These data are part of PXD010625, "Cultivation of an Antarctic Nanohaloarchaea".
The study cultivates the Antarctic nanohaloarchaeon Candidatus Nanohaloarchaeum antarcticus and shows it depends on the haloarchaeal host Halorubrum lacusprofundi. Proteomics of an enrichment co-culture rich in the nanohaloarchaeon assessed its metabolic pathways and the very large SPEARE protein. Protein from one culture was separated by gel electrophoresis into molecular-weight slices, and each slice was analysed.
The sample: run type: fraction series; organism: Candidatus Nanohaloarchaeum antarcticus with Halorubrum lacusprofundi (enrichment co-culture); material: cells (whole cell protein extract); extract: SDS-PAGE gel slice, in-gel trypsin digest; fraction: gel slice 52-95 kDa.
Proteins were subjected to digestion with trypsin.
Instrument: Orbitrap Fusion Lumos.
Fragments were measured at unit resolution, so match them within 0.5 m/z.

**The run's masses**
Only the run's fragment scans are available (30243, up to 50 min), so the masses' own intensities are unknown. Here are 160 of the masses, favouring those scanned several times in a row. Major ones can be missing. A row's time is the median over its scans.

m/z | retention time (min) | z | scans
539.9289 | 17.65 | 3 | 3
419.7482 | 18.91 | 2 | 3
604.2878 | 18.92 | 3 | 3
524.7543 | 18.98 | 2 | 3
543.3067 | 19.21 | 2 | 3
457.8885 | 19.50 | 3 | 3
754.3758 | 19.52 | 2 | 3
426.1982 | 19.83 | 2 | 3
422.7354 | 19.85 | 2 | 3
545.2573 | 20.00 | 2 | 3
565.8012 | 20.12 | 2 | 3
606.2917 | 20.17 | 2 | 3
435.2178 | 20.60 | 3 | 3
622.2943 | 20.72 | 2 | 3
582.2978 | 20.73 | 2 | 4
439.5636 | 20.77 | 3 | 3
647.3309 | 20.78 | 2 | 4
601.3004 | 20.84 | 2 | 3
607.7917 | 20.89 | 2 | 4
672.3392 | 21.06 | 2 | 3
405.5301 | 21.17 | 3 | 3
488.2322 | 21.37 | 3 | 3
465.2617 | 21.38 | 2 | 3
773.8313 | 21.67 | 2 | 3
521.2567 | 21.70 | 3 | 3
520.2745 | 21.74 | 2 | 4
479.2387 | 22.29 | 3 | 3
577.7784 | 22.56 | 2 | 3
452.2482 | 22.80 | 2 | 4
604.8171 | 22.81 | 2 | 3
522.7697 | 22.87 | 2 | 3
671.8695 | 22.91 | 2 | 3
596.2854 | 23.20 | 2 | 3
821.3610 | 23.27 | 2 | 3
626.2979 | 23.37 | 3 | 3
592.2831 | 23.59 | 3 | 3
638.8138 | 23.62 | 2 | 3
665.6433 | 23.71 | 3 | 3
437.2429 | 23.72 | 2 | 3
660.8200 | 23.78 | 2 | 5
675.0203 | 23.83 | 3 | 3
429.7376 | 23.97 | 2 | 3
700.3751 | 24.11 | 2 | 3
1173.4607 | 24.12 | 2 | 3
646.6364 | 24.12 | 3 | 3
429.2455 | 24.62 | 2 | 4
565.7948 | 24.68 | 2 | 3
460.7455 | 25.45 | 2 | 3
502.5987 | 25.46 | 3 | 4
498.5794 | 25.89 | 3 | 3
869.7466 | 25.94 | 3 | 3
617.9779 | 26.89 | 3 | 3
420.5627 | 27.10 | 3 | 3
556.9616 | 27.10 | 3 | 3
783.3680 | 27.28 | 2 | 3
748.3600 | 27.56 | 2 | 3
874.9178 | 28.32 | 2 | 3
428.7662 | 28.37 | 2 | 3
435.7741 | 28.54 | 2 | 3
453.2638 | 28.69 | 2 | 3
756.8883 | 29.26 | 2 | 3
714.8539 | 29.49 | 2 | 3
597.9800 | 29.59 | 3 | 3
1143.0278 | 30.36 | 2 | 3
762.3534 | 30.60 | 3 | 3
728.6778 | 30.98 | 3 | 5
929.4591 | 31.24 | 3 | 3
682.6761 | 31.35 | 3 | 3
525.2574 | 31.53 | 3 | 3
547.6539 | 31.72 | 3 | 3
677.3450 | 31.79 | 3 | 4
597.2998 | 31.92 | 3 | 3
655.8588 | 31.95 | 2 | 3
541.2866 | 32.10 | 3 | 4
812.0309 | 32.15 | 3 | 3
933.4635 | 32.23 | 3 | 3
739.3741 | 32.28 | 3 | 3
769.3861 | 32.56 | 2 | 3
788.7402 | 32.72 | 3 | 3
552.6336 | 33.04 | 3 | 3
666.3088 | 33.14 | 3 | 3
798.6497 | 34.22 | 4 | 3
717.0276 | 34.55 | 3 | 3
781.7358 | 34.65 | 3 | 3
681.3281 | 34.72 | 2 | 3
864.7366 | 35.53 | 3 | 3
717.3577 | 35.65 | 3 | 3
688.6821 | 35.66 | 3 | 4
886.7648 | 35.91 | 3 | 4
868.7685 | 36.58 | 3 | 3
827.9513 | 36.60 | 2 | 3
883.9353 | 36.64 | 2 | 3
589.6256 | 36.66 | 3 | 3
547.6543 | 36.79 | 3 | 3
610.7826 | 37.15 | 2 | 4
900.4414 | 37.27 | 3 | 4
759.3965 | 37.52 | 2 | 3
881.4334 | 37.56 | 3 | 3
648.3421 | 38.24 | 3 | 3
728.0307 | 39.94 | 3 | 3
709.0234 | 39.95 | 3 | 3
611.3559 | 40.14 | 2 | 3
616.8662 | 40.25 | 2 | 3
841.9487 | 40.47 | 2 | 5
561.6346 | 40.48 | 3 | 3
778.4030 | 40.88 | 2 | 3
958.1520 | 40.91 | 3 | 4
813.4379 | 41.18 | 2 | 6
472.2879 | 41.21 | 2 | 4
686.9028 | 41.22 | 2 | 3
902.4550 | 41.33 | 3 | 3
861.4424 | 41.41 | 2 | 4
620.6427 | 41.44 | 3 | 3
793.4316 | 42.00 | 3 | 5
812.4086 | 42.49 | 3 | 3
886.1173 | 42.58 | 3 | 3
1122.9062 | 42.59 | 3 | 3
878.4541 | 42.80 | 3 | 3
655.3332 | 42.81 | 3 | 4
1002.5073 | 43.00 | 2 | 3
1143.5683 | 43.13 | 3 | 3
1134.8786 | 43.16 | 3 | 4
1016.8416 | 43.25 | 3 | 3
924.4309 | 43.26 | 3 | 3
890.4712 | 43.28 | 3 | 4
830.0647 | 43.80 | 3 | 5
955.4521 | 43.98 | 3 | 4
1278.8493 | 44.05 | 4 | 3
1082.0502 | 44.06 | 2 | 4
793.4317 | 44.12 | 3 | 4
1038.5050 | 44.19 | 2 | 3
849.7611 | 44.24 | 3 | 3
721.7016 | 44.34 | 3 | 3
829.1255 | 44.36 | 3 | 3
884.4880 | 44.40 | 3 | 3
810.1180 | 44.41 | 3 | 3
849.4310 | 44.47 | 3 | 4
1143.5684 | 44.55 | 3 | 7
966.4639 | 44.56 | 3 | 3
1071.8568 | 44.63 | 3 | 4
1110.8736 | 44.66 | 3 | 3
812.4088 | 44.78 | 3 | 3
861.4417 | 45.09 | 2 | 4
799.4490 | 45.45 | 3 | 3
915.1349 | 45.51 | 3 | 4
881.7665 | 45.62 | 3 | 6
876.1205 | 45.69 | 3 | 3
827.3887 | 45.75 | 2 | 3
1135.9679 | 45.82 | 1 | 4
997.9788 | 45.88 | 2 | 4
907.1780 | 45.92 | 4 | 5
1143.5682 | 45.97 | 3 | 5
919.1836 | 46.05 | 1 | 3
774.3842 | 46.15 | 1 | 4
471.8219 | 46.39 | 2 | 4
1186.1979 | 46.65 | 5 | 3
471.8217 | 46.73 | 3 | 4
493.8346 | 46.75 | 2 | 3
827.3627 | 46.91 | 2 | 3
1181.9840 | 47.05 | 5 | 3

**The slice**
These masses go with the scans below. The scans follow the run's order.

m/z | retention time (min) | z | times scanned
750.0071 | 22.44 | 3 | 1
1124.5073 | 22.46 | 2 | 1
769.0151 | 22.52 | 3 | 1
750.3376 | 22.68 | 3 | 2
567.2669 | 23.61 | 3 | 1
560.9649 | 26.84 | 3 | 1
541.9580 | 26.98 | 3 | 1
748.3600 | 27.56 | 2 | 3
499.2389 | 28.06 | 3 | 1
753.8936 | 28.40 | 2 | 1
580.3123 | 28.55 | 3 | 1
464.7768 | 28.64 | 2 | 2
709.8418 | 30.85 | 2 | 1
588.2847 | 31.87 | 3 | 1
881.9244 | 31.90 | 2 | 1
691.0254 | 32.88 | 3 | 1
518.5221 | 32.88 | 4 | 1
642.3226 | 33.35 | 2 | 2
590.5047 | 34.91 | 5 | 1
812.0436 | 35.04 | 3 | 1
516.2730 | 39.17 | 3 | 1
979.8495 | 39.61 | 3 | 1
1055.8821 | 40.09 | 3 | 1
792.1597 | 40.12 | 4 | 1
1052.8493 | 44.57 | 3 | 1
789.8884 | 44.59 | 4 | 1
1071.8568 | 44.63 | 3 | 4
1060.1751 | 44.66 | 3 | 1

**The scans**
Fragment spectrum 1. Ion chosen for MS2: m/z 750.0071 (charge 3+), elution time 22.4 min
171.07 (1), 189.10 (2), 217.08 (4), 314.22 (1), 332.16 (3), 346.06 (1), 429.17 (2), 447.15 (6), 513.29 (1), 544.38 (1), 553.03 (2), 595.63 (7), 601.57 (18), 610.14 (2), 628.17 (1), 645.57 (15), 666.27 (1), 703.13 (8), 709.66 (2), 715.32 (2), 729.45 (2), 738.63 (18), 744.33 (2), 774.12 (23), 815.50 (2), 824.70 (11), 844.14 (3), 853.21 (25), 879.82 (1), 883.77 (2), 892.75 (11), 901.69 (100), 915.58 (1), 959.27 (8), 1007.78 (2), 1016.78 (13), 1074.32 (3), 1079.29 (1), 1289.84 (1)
Match: TDDDPGTAADANATGESGTAVRR
ID confidence: high, 99%
Peak identities:
mz,ion
189.10,a2
217.08,b2
332.16,b3
447.15,b4
553.03,y11^2
601.57,y19^3 or y12-17^2
645.57,y13^2
703.13,y14^2
738.63,y15^2
744.33,precursor-18^3
774.12,y16^2
824.70,y17^2
853.21,y18^2
892.75,y19-18^2 or y19-17^2
901.69,y19^2
1016.78,y21^2
1074.32,y22^2

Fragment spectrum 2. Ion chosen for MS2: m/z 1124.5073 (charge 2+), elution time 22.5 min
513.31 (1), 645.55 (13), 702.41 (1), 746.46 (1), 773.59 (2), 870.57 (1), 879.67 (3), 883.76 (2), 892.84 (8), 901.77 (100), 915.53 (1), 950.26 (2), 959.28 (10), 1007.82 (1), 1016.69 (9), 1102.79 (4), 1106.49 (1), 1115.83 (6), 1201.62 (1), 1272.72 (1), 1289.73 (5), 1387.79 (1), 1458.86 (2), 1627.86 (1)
Match: TDDDPGTAADANATGESGTAVRR
ID confidence: fairly high, 90%
Peak identities:
mz,ion
645.55,y13^2
746.46,y7
892.84,y19-18^2
901.77,y19^2
950.26,y20-18^2
959.28,b10 or y20^2
1016.69,y21^2 or y10-17
1115.83,precursor-18^2
1289.73,y13

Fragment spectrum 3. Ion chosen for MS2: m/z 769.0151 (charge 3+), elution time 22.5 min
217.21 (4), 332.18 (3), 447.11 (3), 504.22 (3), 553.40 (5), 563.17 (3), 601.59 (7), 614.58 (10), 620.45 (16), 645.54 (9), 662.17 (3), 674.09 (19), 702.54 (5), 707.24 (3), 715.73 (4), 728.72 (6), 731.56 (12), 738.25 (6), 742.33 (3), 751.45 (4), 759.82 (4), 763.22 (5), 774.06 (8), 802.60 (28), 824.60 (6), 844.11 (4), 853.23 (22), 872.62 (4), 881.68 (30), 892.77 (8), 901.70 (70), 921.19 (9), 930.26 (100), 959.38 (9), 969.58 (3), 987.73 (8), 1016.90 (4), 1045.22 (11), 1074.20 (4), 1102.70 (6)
Match: TDDDPGTAADANATGE(cam)SGTAVRR
ID confidence: very low, 15%
Next best: TDDDPGTAAD(cam)ANATGESGTAVRR (very low, 10%)
The fragments leave the site open.
Peak identities for the first candidate:
mz,ion
217.21,b2
332.18,b3
601.59,b6
614.58,y19-18^3
674.09,y13^2
702.54,b7
728.72,y7-18
731.56,y14^2
802.60,y16^2
853.23,y17^2
872.62,y18-18^2
881.68,y18^2
921.19,y19-18^2
930.26,y19^2
959.38,b10
987.73,y20^2
1045.22,y21^2
1102.70,y22^2

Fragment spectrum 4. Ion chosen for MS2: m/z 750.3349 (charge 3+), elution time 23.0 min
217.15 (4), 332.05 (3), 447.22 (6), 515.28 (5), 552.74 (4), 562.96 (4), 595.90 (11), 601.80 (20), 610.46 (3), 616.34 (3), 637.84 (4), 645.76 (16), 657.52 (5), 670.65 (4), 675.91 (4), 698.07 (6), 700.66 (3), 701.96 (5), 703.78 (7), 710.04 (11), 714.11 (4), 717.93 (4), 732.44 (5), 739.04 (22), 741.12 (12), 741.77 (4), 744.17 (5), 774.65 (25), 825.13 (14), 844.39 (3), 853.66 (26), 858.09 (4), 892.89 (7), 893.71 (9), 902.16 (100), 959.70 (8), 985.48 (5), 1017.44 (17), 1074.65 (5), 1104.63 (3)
Against scan 1, this peptide measures about 0.98 Da heavier. Recurring here: that scan's b3, b4, y13^2, y15^2, y17^2, y18^2, y19^2 and y22^2.
Match: TDDDPGTAADAN(deam)ATGESGTAVRR
ID confidence: high, 98%
Peak identities:
mz,ion
217.15,b2
332.05,b3
447.22,b4
595.90,y19-18^3
610.46,y12^2
645.76,y13^2
739.04,y15^2
774.65,y16^2
825.13,y17^2
844.39,b9
853.66,y18^2
902.16,y19^2
1017.44,y21^2
1074.65,y22^2
1104.63,y11

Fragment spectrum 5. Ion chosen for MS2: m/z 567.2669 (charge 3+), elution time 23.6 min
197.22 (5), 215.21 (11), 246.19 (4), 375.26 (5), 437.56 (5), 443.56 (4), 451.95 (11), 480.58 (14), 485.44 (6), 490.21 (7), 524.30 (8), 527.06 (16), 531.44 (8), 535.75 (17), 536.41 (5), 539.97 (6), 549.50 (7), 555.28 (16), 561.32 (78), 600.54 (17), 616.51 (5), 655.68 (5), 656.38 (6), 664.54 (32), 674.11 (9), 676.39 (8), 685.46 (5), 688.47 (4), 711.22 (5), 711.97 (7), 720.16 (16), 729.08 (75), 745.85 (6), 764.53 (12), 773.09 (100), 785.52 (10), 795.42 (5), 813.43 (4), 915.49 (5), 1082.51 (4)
Match: EIEQETRHWDEAR at M+1
ID confidence: high, 99%
Peak identities:
mz,ion
215.21,a2
246.19,y2
375.26,y3
480.58,y11-18^3 or y11-17^3
490.21,y4
527.06,y8-18^2 or y8-17^2
535.75,y8^2
561.32,precursor-18^3
600.54,y9^2
664.54,y10^2
676.39,y5
720.16,y11-18^2 or y11-17^2
729.08,y11^2
785.52,y12^2
795.42,y6-18
813.43,y6

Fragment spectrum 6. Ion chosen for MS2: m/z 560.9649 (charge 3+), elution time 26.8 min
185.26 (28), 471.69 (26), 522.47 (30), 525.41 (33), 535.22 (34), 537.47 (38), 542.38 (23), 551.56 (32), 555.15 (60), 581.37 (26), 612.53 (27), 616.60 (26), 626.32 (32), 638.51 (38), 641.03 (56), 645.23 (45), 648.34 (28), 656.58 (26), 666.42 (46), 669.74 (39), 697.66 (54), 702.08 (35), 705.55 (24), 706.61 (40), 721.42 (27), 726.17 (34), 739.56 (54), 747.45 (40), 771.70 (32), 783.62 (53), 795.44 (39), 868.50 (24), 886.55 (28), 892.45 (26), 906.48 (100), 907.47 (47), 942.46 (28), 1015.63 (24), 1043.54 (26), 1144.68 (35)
Match: IRPSAITFEEH(cam)APR
ID confidence: medium, 75%
Peak identities:
mz,ion
471.69,y7^2 or y12^3
522.47,y8^2
525.41,b5
537.47,y4
555.15,precursor-18^3
638.51,b6
648.34,y5-18
666.42,y5
669.74,b11^2
705.55,b12^2
706.61,y12^2
739.56,b7
795.44,y6
868.50,b8-18
886.55,b8
942.46,y7
1015.63,b9
1043.54,y8
1144.68,b10

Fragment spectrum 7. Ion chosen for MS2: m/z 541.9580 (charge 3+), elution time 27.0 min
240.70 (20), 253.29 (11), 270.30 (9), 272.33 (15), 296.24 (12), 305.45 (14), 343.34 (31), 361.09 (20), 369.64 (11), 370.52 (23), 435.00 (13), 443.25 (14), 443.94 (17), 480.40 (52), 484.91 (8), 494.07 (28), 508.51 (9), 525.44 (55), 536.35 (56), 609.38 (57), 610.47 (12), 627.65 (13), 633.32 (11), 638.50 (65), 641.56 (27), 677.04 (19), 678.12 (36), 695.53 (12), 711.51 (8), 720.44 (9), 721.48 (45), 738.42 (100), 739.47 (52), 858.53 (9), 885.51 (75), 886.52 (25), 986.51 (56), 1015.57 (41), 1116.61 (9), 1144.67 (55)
Match: IRPSAITFEEHAPR
ID confidence: high, 99%
Peak identities:
mz,ion
240.70,y4^2
253.29,b2-17
270.30,b2
272.33,y2
305.45,y5^2
343.34,y3
370.52,b7^2
435.00,b8-18^2 or y7-17^2
443.25,y7^2
443.94,b8^2
480.40,y4
484.91,y8-18^2
494.07,y8^2
508.51,b9^2
525.44,b5
536.35,precursor-18^3
609.38,y5
610.47,y5 isotope
638.50,b6
641.56,b11^2
677.04,b12^2
678.12,y12^2
720.44,y6-18
721.48,b7-18 or y6-17
738.42,y6
885.51,y7
986.51,y8
1015.57,b9
1144.67,b10

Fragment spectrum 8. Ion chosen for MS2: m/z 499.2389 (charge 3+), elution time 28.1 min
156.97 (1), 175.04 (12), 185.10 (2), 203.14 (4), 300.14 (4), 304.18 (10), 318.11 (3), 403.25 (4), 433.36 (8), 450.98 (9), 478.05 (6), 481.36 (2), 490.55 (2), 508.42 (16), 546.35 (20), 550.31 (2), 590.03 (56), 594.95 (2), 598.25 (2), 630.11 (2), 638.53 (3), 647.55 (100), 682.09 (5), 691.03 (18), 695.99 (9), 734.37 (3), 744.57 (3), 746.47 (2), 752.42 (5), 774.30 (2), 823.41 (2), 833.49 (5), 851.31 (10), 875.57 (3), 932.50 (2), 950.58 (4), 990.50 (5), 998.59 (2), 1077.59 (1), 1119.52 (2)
Match: DSDYDRVVLEER
ID confidence: high, 99%
Peak identities:
mz,ion
175.04,y1 or a2
185.10,b2-18
203.14,b2
300.14,b3-18
304.18,y2
318.11,b3
433.36,y3
450.98,y7^2
508.42,y8^2
546.35,y4
590.03,y9^2
638.53,y10-18^2
647.55,y10^2
682.09,y11-18^2
691.03,y11^2
734.37,b6-18
744.57,y6
752.42,b6
833.49,b7-18
851.31,b7
950.58,b8

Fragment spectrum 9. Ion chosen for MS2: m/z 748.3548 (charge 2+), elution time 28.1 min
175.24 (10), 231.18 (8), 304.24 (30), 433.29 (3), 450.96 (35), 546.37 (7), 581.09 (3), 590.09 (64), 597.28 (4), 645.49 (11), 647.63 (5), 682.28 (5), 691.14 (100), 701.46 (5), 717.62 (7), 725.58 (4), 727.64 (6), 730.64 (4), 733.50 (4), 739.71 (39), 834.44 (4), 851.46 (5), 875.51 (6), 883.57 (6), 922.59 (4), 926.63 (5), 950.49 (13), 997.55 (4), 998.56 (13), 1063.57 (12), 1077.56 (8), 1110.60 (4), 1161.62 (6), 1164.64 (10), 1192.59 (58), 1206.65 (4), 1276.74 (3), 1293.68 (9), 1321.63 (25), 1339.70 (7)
Same neutral mass as scan 8, at another charge and at about the same time. Recurring here: scan 8's b8, y2, y3, y4, y7^2, y9^2, y10^2 and y11^2.
Match: DSDYDRVVLEER
ID confidence: high, 99%
Peak identities:
mz,ion
175.24,y1
304.24,y2
433.29,y3
450.96,y7^2
546.37,y4
590.09,y9^2
645.49,y5
647.63,y10^2
691.14,y11^2
739.71,precursor-18^2
834.44,b7-17
851.46,b7
883.57,y7-17
922.59,a8
950.49,b8
997.55,y8-18
998.56,y8-17
1063.57,b9
1161.62,y9-17
1164.64,a10
1192.59,b10
1276.74,y10-17
1293.68,y10
1321.63,b11

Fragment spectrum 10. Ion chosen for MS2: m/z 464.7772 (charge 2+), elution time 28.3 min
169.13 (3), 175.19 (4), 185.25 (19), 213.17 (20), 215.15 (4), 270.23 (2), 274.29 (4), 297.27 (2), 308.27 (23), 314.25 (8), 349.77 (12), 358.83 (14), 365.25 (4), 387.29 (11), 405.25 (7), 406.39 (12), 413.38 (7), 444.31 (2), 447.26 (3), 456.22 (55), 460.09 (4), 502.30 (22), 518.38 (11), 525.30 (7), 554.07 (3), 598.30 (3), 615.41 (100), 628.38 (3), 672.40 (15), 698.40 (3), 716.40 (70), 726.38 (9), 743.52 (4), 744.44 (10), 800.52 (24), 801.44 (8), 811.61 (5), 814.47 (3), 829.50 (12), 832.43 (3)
Match: VLTPLTER
ID confidence: fairly high, 95%
Peak identities:
mz,ion
175.19,y1
185.25,a2
213.17,b2
308.27,y5^2
314.25,b3
349.77,y6-18^2
358.83,y6^2
387.29,y3-18
405.25,y3
406.39,y7-18^2
456.22,precursor-18^2
518.38,y4
598.30,y5-17
615.41,y5
698.40,y6-18
716.40,y6
811.61,y7-18
829.50,y7

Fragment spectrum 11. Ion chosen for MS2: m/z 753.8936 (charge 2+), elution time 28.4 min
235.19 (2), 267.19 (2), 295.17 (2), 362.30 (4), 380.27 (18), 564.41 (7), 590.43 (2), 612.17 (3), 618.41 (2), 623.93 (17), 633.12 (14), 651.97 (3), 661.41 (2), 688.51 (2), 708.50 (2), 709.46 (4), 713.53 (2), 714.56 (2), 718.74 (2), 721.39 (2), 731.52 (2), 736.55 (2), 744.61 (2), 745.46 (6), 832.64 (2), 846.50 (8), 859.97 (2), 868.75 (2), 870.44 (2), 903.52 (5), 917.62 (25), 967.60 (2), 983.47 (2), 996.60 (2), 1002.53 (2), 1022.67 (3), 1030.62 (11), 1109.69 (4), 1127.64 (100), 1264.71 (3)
Match: LEHPIATGNWVGGR
ID confidence: high, 99%
Peak identities:
mz,ion
362.30,b3-18
380.27,b3
564.41,y11^2
590.43,b5
623.93,y12-18^2
633.12,y12^2
661.41,b6
688.51,y6
846.50,y8
917.62,y9
1030.62,y10
1109.69,y11-18
1127.64,y11
1264.71,y12

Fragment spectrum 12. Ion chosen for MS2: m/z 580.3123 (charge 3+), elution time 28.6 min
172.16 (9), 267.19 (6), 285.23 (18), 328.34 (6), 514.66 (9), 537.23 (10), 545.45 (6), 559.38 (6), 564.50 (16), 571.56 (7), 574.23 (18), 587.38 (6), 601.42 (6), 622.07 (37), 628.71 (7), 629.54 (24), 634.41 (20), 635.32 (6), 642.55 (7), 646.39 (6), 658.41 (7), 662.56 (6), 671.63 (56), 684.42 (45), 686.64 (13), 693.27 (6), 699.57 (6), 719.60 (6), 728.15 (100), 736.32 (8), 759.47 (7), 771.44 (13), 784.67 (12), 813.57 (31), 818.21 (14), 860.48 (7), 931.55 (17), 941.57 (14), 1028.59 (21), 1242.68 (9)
Match: NGIIVDVSKEPAGHFR
ID confidence: high, 99%
Peak identities:
mz,ion
172.16,b2
267.19,b3-18
285.23,b3
514.66,y9^2
564.50,y10^2
587.38,y5
622.07,y11^2
662.56,y12-18^2
671.63,y12^2
684.42,y6
728.15,y13^2
784.67,y14^2
941.57,y8
1028.59,y9
1242.68,y11

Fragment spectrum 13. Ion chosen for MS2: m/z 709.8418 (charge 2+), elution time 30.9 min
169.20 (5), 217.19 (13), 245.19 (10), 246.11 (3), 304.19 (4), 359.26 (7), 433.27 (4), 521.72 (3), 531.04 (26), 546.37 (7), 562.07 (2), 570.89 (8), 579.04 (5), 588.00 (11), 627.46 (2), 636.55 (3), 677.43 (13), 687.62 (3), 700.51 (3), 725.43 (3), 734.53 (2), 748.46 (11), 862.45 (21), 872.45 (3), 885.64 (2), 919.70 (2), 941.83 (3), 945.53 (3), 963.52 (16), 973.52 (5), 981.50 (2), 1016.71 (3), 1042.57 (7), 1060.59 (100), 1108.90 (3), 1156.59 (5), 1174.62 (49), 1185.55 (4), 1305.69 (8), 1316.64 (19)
Match: IMNPTNAMLEER
ID confidence: high, 99%
Peak identities:
mz,ion
217.19,a2
245.19,b2
304.19,y2
359.26,b3
433.27,y3
531.04,y9^2
546.37,y4
579.04,y10-18^2
588.00,y10^2
677.43,y5
725.43,b7-17
748.46,y6
862.45,y7
945.53,y8-18
963.52,y8
1042.57,y9-18
1060.59,y9
1156.59,y10-18
1174.62,y10
1305.69,y11

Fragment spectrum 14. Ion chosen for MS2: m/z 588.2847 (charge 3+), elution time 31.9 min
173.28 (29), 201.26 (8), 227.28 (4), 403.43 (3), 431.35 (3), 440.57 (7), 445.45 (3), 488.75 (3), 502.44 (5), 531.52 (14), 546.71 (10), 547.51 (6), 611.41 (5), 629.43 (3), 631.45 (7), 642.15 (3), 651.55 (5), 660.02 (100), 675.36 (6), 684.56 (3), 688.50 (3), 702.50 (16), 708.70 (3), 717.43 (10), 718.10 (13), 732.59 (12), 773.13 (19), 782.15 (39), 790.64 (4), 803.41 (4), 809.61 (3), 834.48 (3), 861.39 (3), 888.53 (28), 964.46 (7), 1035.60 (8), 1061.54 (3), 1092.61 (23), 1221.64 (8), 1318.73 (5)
Match: SIEDPEGFWAEQAKR
ID confidence: high, 99%
Peak identities:
mz,ion
173.28,a2
201.26,b2
502.44,y4
531.52,b9^2
546.71,y9^2
611.41,y10^2
631.45,y5
660.02,y11^2
702.50,y6
717.43,y12^2
773.13,y13-18^2
782.15,y13^2
888.53,y7
1035.60,y8
1061.54,b9
1092.61,y9
1221.64,y10
1318.73,y11

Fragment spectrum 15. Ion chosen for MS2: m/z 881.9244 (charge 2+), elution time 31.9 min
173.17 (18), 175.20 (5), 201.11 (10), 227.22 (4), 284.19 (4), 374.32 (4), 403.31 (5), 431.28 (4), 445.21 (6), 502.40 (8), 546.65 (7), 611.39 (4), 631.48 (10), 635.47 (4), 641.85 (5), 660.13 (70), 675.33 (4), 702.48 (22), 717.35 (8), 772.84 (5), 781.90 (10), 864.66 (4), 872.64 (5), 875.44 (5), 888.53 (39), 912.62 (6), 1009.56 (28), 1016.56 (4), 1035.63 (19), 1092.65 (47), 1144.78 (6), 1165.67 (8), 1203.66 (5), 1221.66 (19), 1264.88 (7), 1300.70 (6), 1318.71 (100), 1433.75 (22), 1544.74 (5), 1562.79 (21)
The same neutral mass as scan 14, in a different charge state and at about the same time. Recurring here: that scan's y8, y9, y10, y10^2, y11, y11^2, y12^2 and y13^2.
Match: SIEDPEGFWAEQAKR
ID confidence: high, 99%
Peak identities:
mz,ion
173.17,a2
175.20,y1
201.11,b2
374.32,y3
445.21,b4
502.40,y4
611.39,y10^2
631.48,y5
660.13,y11^2
702.48,y6
717.35,y12^2
781.90,y13^2
875.44,b8
888.53,y7
1035.63,y8
1092.65,y9
1203.66,y10-18
1221.66,y10
1300.70,y11-18
1318.71,y11
1433.75,y12
1544.74,y13-18
1562.79,y13

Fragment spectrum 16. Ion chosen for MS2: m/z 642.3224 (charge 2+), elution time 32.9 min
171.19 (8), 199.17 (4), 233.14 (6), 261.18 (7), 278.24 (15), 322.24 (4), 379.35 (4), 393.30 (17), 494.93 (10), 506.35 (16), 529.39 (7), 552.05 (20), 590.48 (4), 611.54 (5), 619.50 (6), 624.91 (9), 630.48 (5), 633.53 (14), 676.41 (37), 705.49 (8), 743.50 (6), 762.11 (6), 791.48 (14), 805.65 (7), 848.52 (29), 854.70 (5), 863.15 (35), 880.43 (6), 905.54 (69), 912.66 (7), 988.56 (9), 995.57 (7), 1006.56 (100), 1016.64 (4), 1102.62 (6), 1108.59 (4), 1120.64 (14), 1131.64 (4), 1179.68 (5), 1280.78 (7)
Match: YNTGGDGLIAFR
ID confidence: high, 99%
Peak identities:
mz,ion
261.18,b2-17
278.24,b2
322.24,y2
379.35,b3
393.30,y3
494.93,y10-18^2
506.35,y4
552.05,y11-18^2
619.50,y5
633.53,precursor-18^2
676.41,y6
791.48,y7
848.52,y8
905.54,y9
988.56,y10-18
1006.56,y10
1102.62,y11-18
1120.64,y11

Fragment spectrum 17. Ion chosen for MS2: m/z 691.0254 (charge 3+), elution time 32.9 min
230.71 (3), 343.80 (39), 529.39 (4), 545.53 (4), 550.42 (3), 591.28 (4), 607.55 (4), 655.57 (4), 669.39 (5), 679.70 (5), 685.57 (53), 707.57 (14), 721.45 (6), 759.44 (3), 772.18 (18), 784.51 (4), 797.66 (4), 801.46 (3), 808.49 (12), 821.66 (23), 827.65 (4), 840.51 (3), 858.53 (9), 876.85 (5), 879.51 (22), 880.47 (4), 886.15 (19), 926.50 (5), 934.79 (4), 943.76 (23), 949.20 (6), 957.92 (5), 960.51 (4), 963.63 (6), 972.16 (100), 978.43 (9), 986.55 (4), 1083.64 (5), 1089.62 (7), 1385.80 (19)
Match: KGDEVETVILSVDPERER
ID confidence: high, 99%
Peak identities:
mz,ion
230.71,y3^2
343.80,y5^2
529.39,b5
591.28,y15^3
607.55,y10^2
669.39,y5-17
707.57,y12^2
759.44,b7
772.18,y13^2
784.51,y6-17
797.66,b15-18^2
801.46,y6
821.66,y14^2
840.51,b8-18
858.53,b8
886.15,y15^2
934.79,y16-18^2
943.76,y16^2
949.20,b17^2
972.16,y17^2
1083.64,y9-17
1385.80,b13

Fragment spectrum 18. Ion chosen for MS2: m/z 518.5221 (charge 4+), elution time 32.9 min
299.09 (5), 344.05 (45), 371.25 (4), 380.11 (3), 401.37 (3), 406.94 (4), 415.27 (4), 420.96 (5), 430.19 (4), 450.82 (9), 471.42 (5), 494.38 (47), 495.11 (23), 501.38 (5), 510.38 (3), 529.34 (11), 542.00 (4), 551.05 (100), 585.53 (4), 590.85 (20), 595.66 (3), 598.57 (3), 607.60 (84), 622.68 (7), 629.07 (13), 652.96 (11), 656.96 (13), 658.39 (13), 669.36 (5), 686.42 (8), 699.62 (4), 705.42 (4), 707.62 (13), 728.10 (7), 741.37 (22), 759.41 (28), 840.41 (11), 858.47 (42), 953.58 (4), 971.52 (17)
Same neutral mass as scan 17, in a different charge state and at about the same time. Shared peaks include scan 17's b5, b7, b8, y5^2, y10^2 and y12^2.
Match: KGDEVETVILSVDPERER
ID confidence: high, 99%
Peak identities:
mz,ion
344.05,y5^2
401.37,y6^2
430.19,b4
450.82,y7^2
494.38,y8^2
529.34,b5
551.05,y9^2
607.60,y10^2
656.96,y11^2
658.39,b6
669.36,y5-17
686.42,y5
707.62,y12^2
741.37,b7-18
759.41,b7
840.41,b8-18
858.47,b8
953.58,b9-18
971.52,b9

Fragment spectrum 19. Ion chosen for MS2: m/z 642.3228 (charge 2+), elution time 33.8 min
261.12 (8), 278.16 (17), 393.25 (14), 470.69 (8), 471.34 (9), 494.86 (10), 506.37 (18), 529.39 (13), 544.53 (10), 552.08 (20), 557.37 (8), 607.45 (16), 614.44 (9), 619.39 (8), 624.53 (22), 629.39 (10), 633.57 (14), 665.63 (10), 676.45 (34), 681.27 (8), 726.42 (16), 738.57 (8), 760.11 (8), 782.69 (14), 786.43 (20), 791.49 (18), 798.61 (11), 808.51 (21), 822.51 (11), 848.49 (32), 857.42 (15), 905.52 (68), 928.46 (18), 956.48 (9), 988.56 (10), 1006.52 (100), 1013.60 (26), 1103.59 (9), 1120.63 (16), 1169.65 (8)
Same precursor as scan 16. Recurring here: that scan's y4, y5, y6, y7, y8, y9, y10 and y11.
Match: YNTGGDGLIAFR
ID confidence: high, 99%
Peak identities:
mz,ion
261.12,b2-17
278.16,b2
393.25,y3
506.37,y4
619.39,y5
633.57,precursor-18^2
676.45,y6
791.49,y7
848.49,y8
905.52,y9
988.56,y10-18
1006.52,y10
1103.59,y11-17
1120.63,y11

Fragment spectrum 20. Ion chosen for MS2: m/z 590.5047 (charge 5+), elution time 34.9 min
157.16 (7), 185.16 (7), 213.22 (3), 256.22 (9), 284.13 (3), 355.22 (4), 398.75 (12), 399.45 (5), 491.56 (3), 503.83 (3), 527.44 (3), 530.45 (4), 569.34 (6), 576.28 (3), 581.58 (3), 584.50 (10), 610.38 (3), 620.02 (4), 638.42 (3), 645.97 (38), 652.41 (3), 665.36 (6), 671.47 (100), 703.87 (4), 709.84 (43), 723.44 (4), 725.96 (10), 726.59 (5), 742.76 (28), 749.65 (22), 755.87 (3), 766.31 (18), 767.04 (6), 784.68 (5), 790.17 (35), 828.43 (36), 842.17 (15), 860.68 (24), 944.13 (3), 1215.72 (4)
Match: AIALPDAAVDPFRLC(cam)VANAADAREHGAR at M+1
ID confidence: high, 98%
Peak identities:
mz,ion
185.16,b2
256.22,b3
398.75,y7^2
527.44,y10^2
569.34,y5
581.58,b6
584.50,y11^2
620.02,y12^2
652.41,b7
671.47,y18^3
709.84,y19^3
723.44,b8
725.96,b14^2
742.76,y20^3
749.65,y14^2
766.31,y21^3
790.17,y22^3
828.43,y23^3
860.68,y24^3

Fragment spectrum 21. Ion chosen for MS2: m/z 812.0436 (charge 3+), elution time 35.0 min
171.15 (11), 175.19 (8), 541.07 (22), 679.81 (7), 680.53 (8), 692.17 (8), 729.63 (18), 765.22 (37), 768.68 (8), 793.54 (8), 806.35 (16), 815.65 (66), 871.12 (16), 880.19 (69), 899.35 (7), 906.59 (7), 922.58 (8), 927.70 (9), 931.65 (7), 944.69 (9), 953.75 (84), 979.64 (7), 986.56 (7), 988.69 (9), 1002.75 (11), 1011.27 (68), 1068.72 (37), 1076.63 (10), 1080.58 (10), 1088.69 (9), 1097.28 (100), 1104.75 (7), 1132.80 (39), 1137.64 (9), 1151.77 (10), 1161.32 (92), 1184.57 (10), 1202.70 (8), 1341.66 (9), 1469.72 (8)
Match: LGAGDDFETAVYDTQREYIDR
ID confidence: high, 99%
Peak identities:
mz,ion
171.15,b2
175.19,y1
541.07,y8^2
679.81,y10^2
729.63,y11^2
765.22,y12^2
815.65,y13^2
880.19,y14^2
906.59,b9
944.69,y15-18^2
953.75,y15^2
979.64,y7
1011.27,y16^2
1068.72,y17^2
1076.63,b11
1080.58,y8
1097.28,y18^2
1132.80,y19^2
1161.32,y20^2
1341.66,y10-17

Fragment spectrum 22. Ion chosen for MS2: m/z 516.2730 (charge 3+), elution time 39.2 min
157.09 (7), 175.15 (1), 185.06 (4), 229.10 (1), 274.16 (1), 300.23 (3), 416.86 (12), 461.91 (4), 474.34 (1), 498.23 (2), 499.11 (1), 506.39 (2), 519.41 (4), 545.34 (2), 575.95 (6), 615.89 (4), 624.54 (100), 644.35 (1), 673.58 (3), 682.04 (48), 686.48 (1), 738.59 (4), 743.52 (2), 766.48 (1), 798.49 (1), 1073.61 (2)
Match: ALDPLDRMEAFLR
ID confidence: high, 99%
Peak identities:
mz,ion
175.15,y1
185.06,b2
300.23,b3
416.86,y10^3
461.91,y7^2
506.39,y4
519.41,y8^2
575.95,y9^2
624.54,y10^2
682.04,y11^2
738.59,y12^2
766.48,y6

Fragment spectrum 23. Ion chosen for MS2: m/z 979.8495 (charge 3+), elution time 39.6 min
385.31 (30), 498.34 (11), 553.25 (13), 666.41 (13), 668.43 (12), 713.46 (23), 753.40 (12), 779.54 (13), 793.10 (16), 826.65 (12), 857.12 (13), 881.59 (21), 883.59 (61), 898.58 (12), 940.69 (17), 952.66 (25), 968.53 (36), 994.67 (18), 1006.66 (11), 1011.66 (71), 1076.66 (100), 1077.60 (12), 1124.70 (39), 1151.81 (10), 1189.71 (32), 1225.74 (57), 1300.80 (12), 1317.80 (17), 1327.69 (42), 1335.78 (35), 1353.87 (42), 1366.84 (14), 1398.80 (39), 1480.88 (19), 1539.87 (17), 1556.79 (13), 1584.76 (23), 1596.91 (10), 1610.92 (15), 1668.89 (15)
Match: GVRPTGGQQSPFDAWQTIQGLNTLPLR
ID confidence: high, 99%
Peak identities:
mz,ion
385.31,y3
498.34,y4
713.46,y6
753.40,b8
793.10,b15^2
826.65,y7
857.12,b16^2
881.59,b9
883.59,y8
898.58,b17-18^2
968.53,b10
994.67,y9-17
1011.66,y9
1124.70,y10
1225.74,y11
1327.69,b13
1335.78,y12-18
1353.87,y12
1398.80,b14
1539.87,y13
1584.76,b15
1610.92,y14

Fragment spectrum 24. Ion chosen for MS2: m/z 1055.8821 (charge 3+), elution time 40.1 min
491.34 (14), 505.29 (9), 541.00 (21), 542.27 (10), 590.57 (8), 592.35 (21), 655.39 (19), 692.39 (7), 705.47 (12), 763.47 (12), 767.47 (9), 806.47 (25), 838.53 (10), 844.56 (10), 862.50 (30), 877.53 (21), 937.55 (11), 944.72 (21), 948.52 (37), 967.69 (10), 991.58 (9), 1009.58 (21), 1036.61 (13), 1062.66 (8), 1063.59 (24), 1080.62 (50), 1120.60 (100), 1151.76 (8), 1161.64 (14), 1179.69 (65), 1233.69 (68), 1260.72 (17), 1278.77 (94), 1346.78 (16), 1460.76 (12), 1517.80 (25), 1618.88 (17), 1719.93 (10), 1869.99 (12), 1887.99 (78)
Match: ELPSHGAAVFAVVPATTGNLLGDAATLTGGSDR
ID confidence: high, 99%
Peak identities:
mz,ion
491.34,y5
505.29,b10^2
541.00,b11^2
590.57,b12^2
592.35,y6
692.39,b7
705.47,y7
763.47,b8
806.47,y8
844.56,b18-18^2 or b9-18
862.50,b9
877.53,y9
944.72,y20^2
948.52,y10
991.58,b10-18
1009.58,b10
1062.66,b11-18
1063.59,y11
1080.62,b11
1120.60,y12
1151.76,a12
1161.64,b12-18
1179.69,b12
1233.69,y13
1260.72,b13-18
1278.77,b13
1346.78,y14
1460.76,y15
1517.80,y16
1618.88,y17
1719.93,y18
1869.99,y20-18
1887.99,y20

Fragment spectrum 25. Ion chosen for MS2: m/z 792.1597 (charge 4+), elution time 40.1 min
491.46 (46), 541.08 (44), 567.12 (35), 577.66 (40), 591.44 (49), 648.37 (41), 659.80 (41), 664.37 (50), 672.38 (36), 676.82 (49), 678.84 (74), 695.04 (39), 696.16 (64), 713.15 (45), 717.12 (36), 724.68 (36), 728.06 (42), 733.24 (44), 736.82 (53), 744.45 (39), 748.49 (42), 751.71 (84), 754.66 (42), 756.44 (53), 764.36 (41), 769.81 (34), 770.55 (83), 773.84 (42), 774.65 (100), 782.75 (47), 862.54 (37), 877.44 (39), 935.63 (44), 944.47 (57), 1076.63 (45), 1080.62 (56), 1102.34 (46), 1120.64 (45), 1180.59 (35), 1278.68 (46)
The same neutral mass as scan 24, at another charge and at about the same time. Recurring here: that scan's b9, b11, b11^2, b13, y5, y9, y12 and y20^2.
Match: ELPSHGAAVFAVVPATTGNLLGDAATLTGGSDR
ID confidence: fairly high, 90%
Peak identities:
mz,ion
491.46,y5
541.08,b11^2
774.65,b16^2
862.54,b9
877.44,y9
944.47,y20^2
1080.62,b11
1120.64,y12
1180.59,b25^2
1278.68,b13

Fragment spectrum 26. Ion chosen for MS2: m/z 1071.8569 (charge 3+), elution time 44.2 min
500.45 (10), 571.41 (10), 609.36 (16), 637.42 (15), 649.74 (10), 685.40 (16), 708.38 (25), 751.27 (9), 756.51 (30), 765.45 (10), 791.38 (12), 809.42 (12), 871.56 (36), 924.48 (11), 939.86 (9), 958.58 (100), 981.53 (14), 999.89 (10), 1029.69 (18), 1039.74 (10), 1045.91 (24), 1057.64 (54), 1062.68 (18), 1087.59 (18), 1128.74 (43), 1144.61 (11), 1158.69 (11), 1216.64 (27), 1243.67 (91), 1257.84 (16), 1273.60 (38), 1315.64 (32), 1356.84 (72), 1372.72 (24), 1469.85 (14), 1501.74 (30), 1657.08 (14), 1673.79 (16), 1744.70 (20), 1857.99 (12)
Match: DAGHEVVTD(cam)YEVEGDALLDAVSDANALIVR
ID confidence: very low, 25%
Next best: DAGHEVVTDYE(cam)VEGDALLDAVSDANALIVR (very low, 20%); DAGHEVVTDYEVE(cam)GDALLDAVSDANALIVR (very low, 15%); DAGHEVVTDYEVEGD(cam)ALLDAVSDANALIVR (very low, 10%)
The fragments leave the site open.
Peak identities for the first candidate:
mz,ion
500.45,y4
571.41,y5
609.36,b6
637.42,b11^2
685.40,y6
708.38,b7
751.27,b13^2
756.51,y7
791.38,b8-18
809.42,b8
871.56,y8
958.58,y9
981.53,b9
1039.74,y10-18
1057.64,y10
1128.74,y11
1144.61,b10
1243.67,y12
1273.60,b11
1356.84,y13
1372.72,b12
1469.85,y14
1501.74,b13
1673.79,b15
1744.70,b16
1857.99,b17

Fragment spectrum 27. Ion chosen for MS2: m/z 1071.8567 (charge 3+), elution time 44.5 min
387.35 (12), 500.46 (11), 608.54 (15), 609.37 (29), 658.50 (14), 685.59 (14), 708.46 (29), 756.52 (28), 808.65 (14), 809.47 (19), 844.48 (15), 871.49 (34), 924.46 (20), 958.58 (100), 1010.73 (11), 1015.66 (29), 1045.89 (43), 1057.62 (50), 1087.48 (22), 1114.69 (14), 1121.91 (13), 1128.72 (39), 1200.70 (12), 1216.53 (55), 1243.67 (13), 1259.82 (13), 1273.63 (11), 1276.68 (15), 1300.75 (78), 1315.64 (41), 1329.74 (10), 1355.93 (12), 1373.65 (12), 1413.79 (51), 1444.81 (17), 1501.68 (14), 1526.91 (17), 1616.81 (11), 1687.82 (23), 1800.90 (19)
Match: DAGHEVVTDYEVEGDALLD(cam)AVSDANALIVR
ID confidence: medium, 70%
Peak identities:
mz,ion
387.35,y3
500.46,y4
609.37,b6
658.50,b12^2
685.59,y6
708.46,b7
756.52,y7
808.65,b15^2
809.47,b8
844.48,b16^2
871.49,y8
924.46,b9
958.58,y9
1057.62,y10
1087.48,b10
1128.72,y11
1216.53,b11
1300.75,y12
1315.64,b12
1413.79,y13
1444.81,b13
1501.68,b14
1526.91,y14
1616.81,b15
1687.82,b16
1800.90,b17

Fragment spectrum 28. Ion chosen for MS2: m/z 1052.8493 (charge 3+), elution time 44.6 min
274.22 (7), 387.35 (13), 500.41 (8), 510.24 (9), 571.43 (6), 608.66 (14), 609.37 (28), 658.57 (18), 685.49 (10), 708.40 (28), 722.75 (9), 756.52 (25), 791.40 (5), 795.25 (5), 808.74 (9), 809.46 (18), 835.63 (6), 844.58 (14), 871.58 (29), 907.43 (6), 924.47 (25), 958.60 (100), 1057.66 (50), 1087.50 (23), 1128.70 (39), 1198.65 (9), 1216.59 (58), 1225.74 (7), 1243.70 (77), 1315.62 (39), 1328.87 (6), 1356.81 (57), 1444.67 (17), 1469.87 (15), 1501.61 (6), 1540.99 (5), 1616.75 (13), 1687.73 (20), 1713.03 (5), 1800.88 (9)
Match: DAGHEVVTDYEVEGDALLDAVSDANALIVR
ID confidence: high, 99%
Peak identities:
mz,ion
274.22,y2
387.35,y3
500.41,y4
510.24,b5
571.43,y5
608.66,b11^2
609.37,b6
658.57,b12^2
685.49,y6
708.40,b7
722.75,b13^2
756.52,y7
791.40,b8-18
808.74,b15^2
809.46,b8
835.63,b16-18^2
844.58,b16^2
871.58,y8
907.43,b9-17
924.47,b9
958.60,y9
1057.66,y10
1087.50,b10
1128.70,y11
1198.65,b11-18
1216.59,b11
1225.74,y12-18
1243.70,y12
1315.62,b12
1356.81,y13
1444.67,b13
1469.87,y14
1501.61,b14
1540.99,y15
1616.75,b15
1687.73,b16
1713.03,y17
1800.88,b17

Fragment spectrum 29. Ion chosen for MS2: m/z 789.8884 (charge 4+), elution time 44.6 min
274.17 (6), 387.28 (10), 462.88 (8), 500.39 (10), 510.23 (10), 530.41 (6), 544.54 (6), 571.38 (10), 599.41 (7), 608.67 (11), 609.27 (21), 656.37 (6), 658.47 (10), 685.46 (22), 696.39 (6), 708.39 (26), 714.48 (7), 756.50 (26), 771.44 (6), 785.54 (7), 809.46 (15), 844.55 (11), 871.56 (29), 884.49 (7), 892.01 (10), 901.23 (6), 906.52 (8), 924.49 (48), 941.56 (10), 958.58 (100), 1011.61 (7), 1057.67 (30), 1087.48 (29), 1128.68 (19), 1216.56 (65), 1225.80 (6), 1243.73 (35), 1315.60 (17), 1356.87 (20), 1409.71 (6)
The same neutral mass as scan 28, in a different charge state and at about the same time. Shared peaks include scan 28's y6, y7, y8, y9, y10, y11, y12 and y13.
Match: DAGHEVVTDYEVEGDALLDAVSDANALIVR
ID confidence: high, 99%
Peak identities:
mz,ion
274.17,y2
387.28,y3
462.88,b9^2
500.39,y4
510.23,b5
544.54,b10^2
571.38,y5
608.67,b11^2
609.27,b6
658.47,b12^2
685.46,y6
708.39,b7
756.50,y7
771.44,y15^2
785.54,precursor-18^4
809.46,b8
844.55,b16^2
871.56,y8
892.01,b17-18^2
901.23,b17^2
906.52,b9-18
924.49,b9
941.56,y9-17
958.58,y9
1057.67,y10
1087.48,b10
1128.68,y11
1216.56,b11
1243.73,y12
1315.60,b12
1356.87,y13

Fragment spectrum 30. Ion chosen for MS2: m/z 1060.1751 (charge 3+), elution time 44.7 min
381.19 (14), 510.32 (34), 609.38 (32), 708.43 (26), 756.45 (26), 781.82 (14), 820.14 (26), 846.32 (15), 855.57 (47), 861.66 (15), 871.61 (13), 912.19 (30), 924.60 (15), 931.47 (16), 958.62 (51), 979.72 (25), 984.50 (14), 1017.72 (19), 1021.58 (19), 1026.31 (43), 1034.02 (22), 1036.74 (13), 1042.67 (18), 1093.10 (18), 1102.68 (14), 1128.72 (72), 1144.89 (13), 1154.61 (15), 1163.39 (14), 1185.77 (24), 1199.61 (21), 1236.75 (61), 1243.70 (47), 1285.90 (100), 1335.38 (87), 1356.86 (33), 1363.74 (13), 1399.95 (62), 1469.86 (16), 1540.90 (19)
Match: DAGHEVVTDYEVEGDALLDAVSDANALIVR, carrying a sodium ion in place of a proton (+21.982 Da) at an undetermined site
ID confidence: low, 40%
Peak identities:
mz,ion
381.19,b4
510.32,b5
609.38,b6
708.43,b7
756.45,y7
855.57,b16^2
871.61,y8
912.19,b17^2
924.60,b9
958.62,y9
1026.31,b19^2
1128.72,y11
1154.61,b22^2
1185.77,y22^2
1243.70,y12
1285.90,y24^2
1335.38,y25^2
1356.86,y13
1399.95,y26^2
1469.86,y14
1540.90,y15

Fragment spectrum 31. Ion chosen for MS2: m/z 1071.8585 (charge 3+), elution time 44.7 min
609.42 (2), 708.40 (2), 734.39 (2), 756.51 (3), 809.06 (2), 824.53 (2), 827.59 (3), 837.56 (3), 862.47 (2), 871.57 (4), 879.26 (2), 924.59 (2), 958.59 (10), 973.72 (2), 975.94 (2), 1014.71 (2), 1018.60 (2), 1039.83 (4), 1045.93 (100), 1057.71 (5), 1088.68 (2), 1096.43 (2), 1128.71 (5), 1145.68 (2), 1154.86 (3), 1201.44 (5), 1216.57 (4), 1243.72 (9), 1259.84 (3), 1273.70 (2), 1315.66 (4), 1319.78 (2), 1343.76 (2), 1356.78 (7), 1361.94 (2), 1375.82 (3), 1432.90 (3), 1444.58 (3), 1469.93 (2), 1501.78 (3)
Compared with scan 28, this peptide measures about 57.03 Da heavier. Recurring here: scan 28's y7, y8, y9, y10, y11, y12, y13 and y14. Shifted by that mass, divided by the ion's charge: that scan's b15^2 to 837.56.
Match: DAGHEVVTDYEVEGD(cam)ALLDAVSDANALIVR
ID confidence: medium, 65%
Next best: DAGHEVVTDYEVE(cam)GDALLDAVSDANALIVR (very low, 20%)
The fragments leave the site open.
Peak identities for the first candidate:
mz,ion
609.42,b6
708.40,b7
756.51,y7
837.56,b15^2
871.57,y8
924.59,b9
958.59,y9
1057.71,y10
1128.71,y11
1216.57,b11
1243.72,y12
1315.66,b12
1356.78,y13
1444.58,b13
1469.93,y14
1501.78,b14

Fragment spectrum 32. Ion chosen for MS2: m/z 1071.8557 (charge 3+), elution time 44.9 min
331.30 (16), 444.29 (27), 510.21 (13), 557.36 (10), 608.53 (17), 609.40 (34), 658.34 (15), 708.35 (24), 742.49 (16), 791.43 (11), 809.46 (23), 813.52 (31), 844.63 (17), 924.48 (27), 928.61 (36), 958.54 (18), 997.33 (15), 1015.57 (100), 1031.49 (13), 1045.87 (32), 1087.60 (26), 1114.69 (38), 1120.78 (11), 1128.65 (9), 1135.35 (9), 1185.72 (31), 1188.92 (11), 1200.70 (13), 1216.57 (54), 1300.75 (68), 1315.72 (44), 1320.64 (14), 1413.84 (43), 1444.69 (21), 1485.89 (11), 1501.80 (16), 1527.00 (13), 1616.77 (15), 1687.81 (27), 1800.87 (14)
Match: unassigned

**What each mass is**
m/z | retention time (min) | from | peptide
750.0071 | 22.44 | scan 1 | TDDDPGTAADANATGESGTAVRR
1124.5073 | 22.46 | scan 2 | TDDDPGTAADANATGESGTAVRR
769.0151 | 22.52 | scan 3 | TDDDPGTAADANATGE(cam)SGTAVRR (only a guess)
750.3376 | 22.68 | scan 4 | TDDDPGTAADAN(deam)ATGESGTAVRR
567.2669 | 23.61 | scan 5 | EIEQETRHWDEAR at M+1
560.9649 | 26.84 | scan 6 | IRPSAITFEEH(cam)APR (uncertain)
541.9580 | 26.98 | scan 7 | IRPSAITFEEHAPR
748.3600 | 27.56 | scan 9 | DSDYDRVVLEER
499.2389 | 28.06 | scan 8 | DSDYDRVVLEER
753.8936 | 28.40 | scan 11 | LEHPIATGNWVGGR
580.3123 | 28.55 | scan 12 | NGIIVDVSKEPAGHFR
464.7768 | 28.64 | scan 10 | VLTPLTER
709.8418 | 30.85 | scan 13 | IMNPTNAMLEER
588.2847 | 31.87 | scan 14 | SIEDPEGFWAEQAKR
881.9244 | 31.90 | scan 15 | SIEDPEGFWAEQAKR
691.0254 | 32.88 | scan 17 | KGDEVETVILSVDPERER
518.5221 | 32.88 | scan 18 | KGDEVETVILSVDPERER
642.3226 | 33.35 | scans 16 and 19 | YNTGGDGLIAFR
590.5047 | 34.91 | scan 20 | AIALPDAAVDPFRLC(cam)VANAADAREHGAR at M+1
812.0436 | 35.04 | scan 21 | LGAGDDFETAVYDTQREYIDR
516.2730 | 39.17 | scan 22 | ALDPLDRMEAFLR
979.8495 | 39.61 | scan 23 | GVRPTGGQQSPFDAWQTIQGLNTLPLR
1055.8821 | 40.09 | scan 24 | ELPSHGAAVFAVVPATTGNLLGDAATLTGGSDR
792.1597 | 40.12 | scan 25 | ELPSHGAAVFAVVPATTGNLLGDAATLTGGSDR
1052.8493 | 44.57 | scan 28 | DAGHEVVTDYEVEGDALLDAVSDANALIVR
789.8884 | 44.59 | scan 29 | DAGHEVVTDYEVEGDALLDAVSDANALIVR
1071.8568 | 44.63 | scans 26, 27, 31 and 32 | DAGHEVVTDYEVEGDALLD(cam)AVSDANALIVR (uncertain)
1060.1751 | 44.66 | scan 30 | DAGHEVVTDYEVEGDALLDAVSDANALIVR and a sodium ion in place of a proton (+21.982 Da), position not fixed by the fragments (only a guess)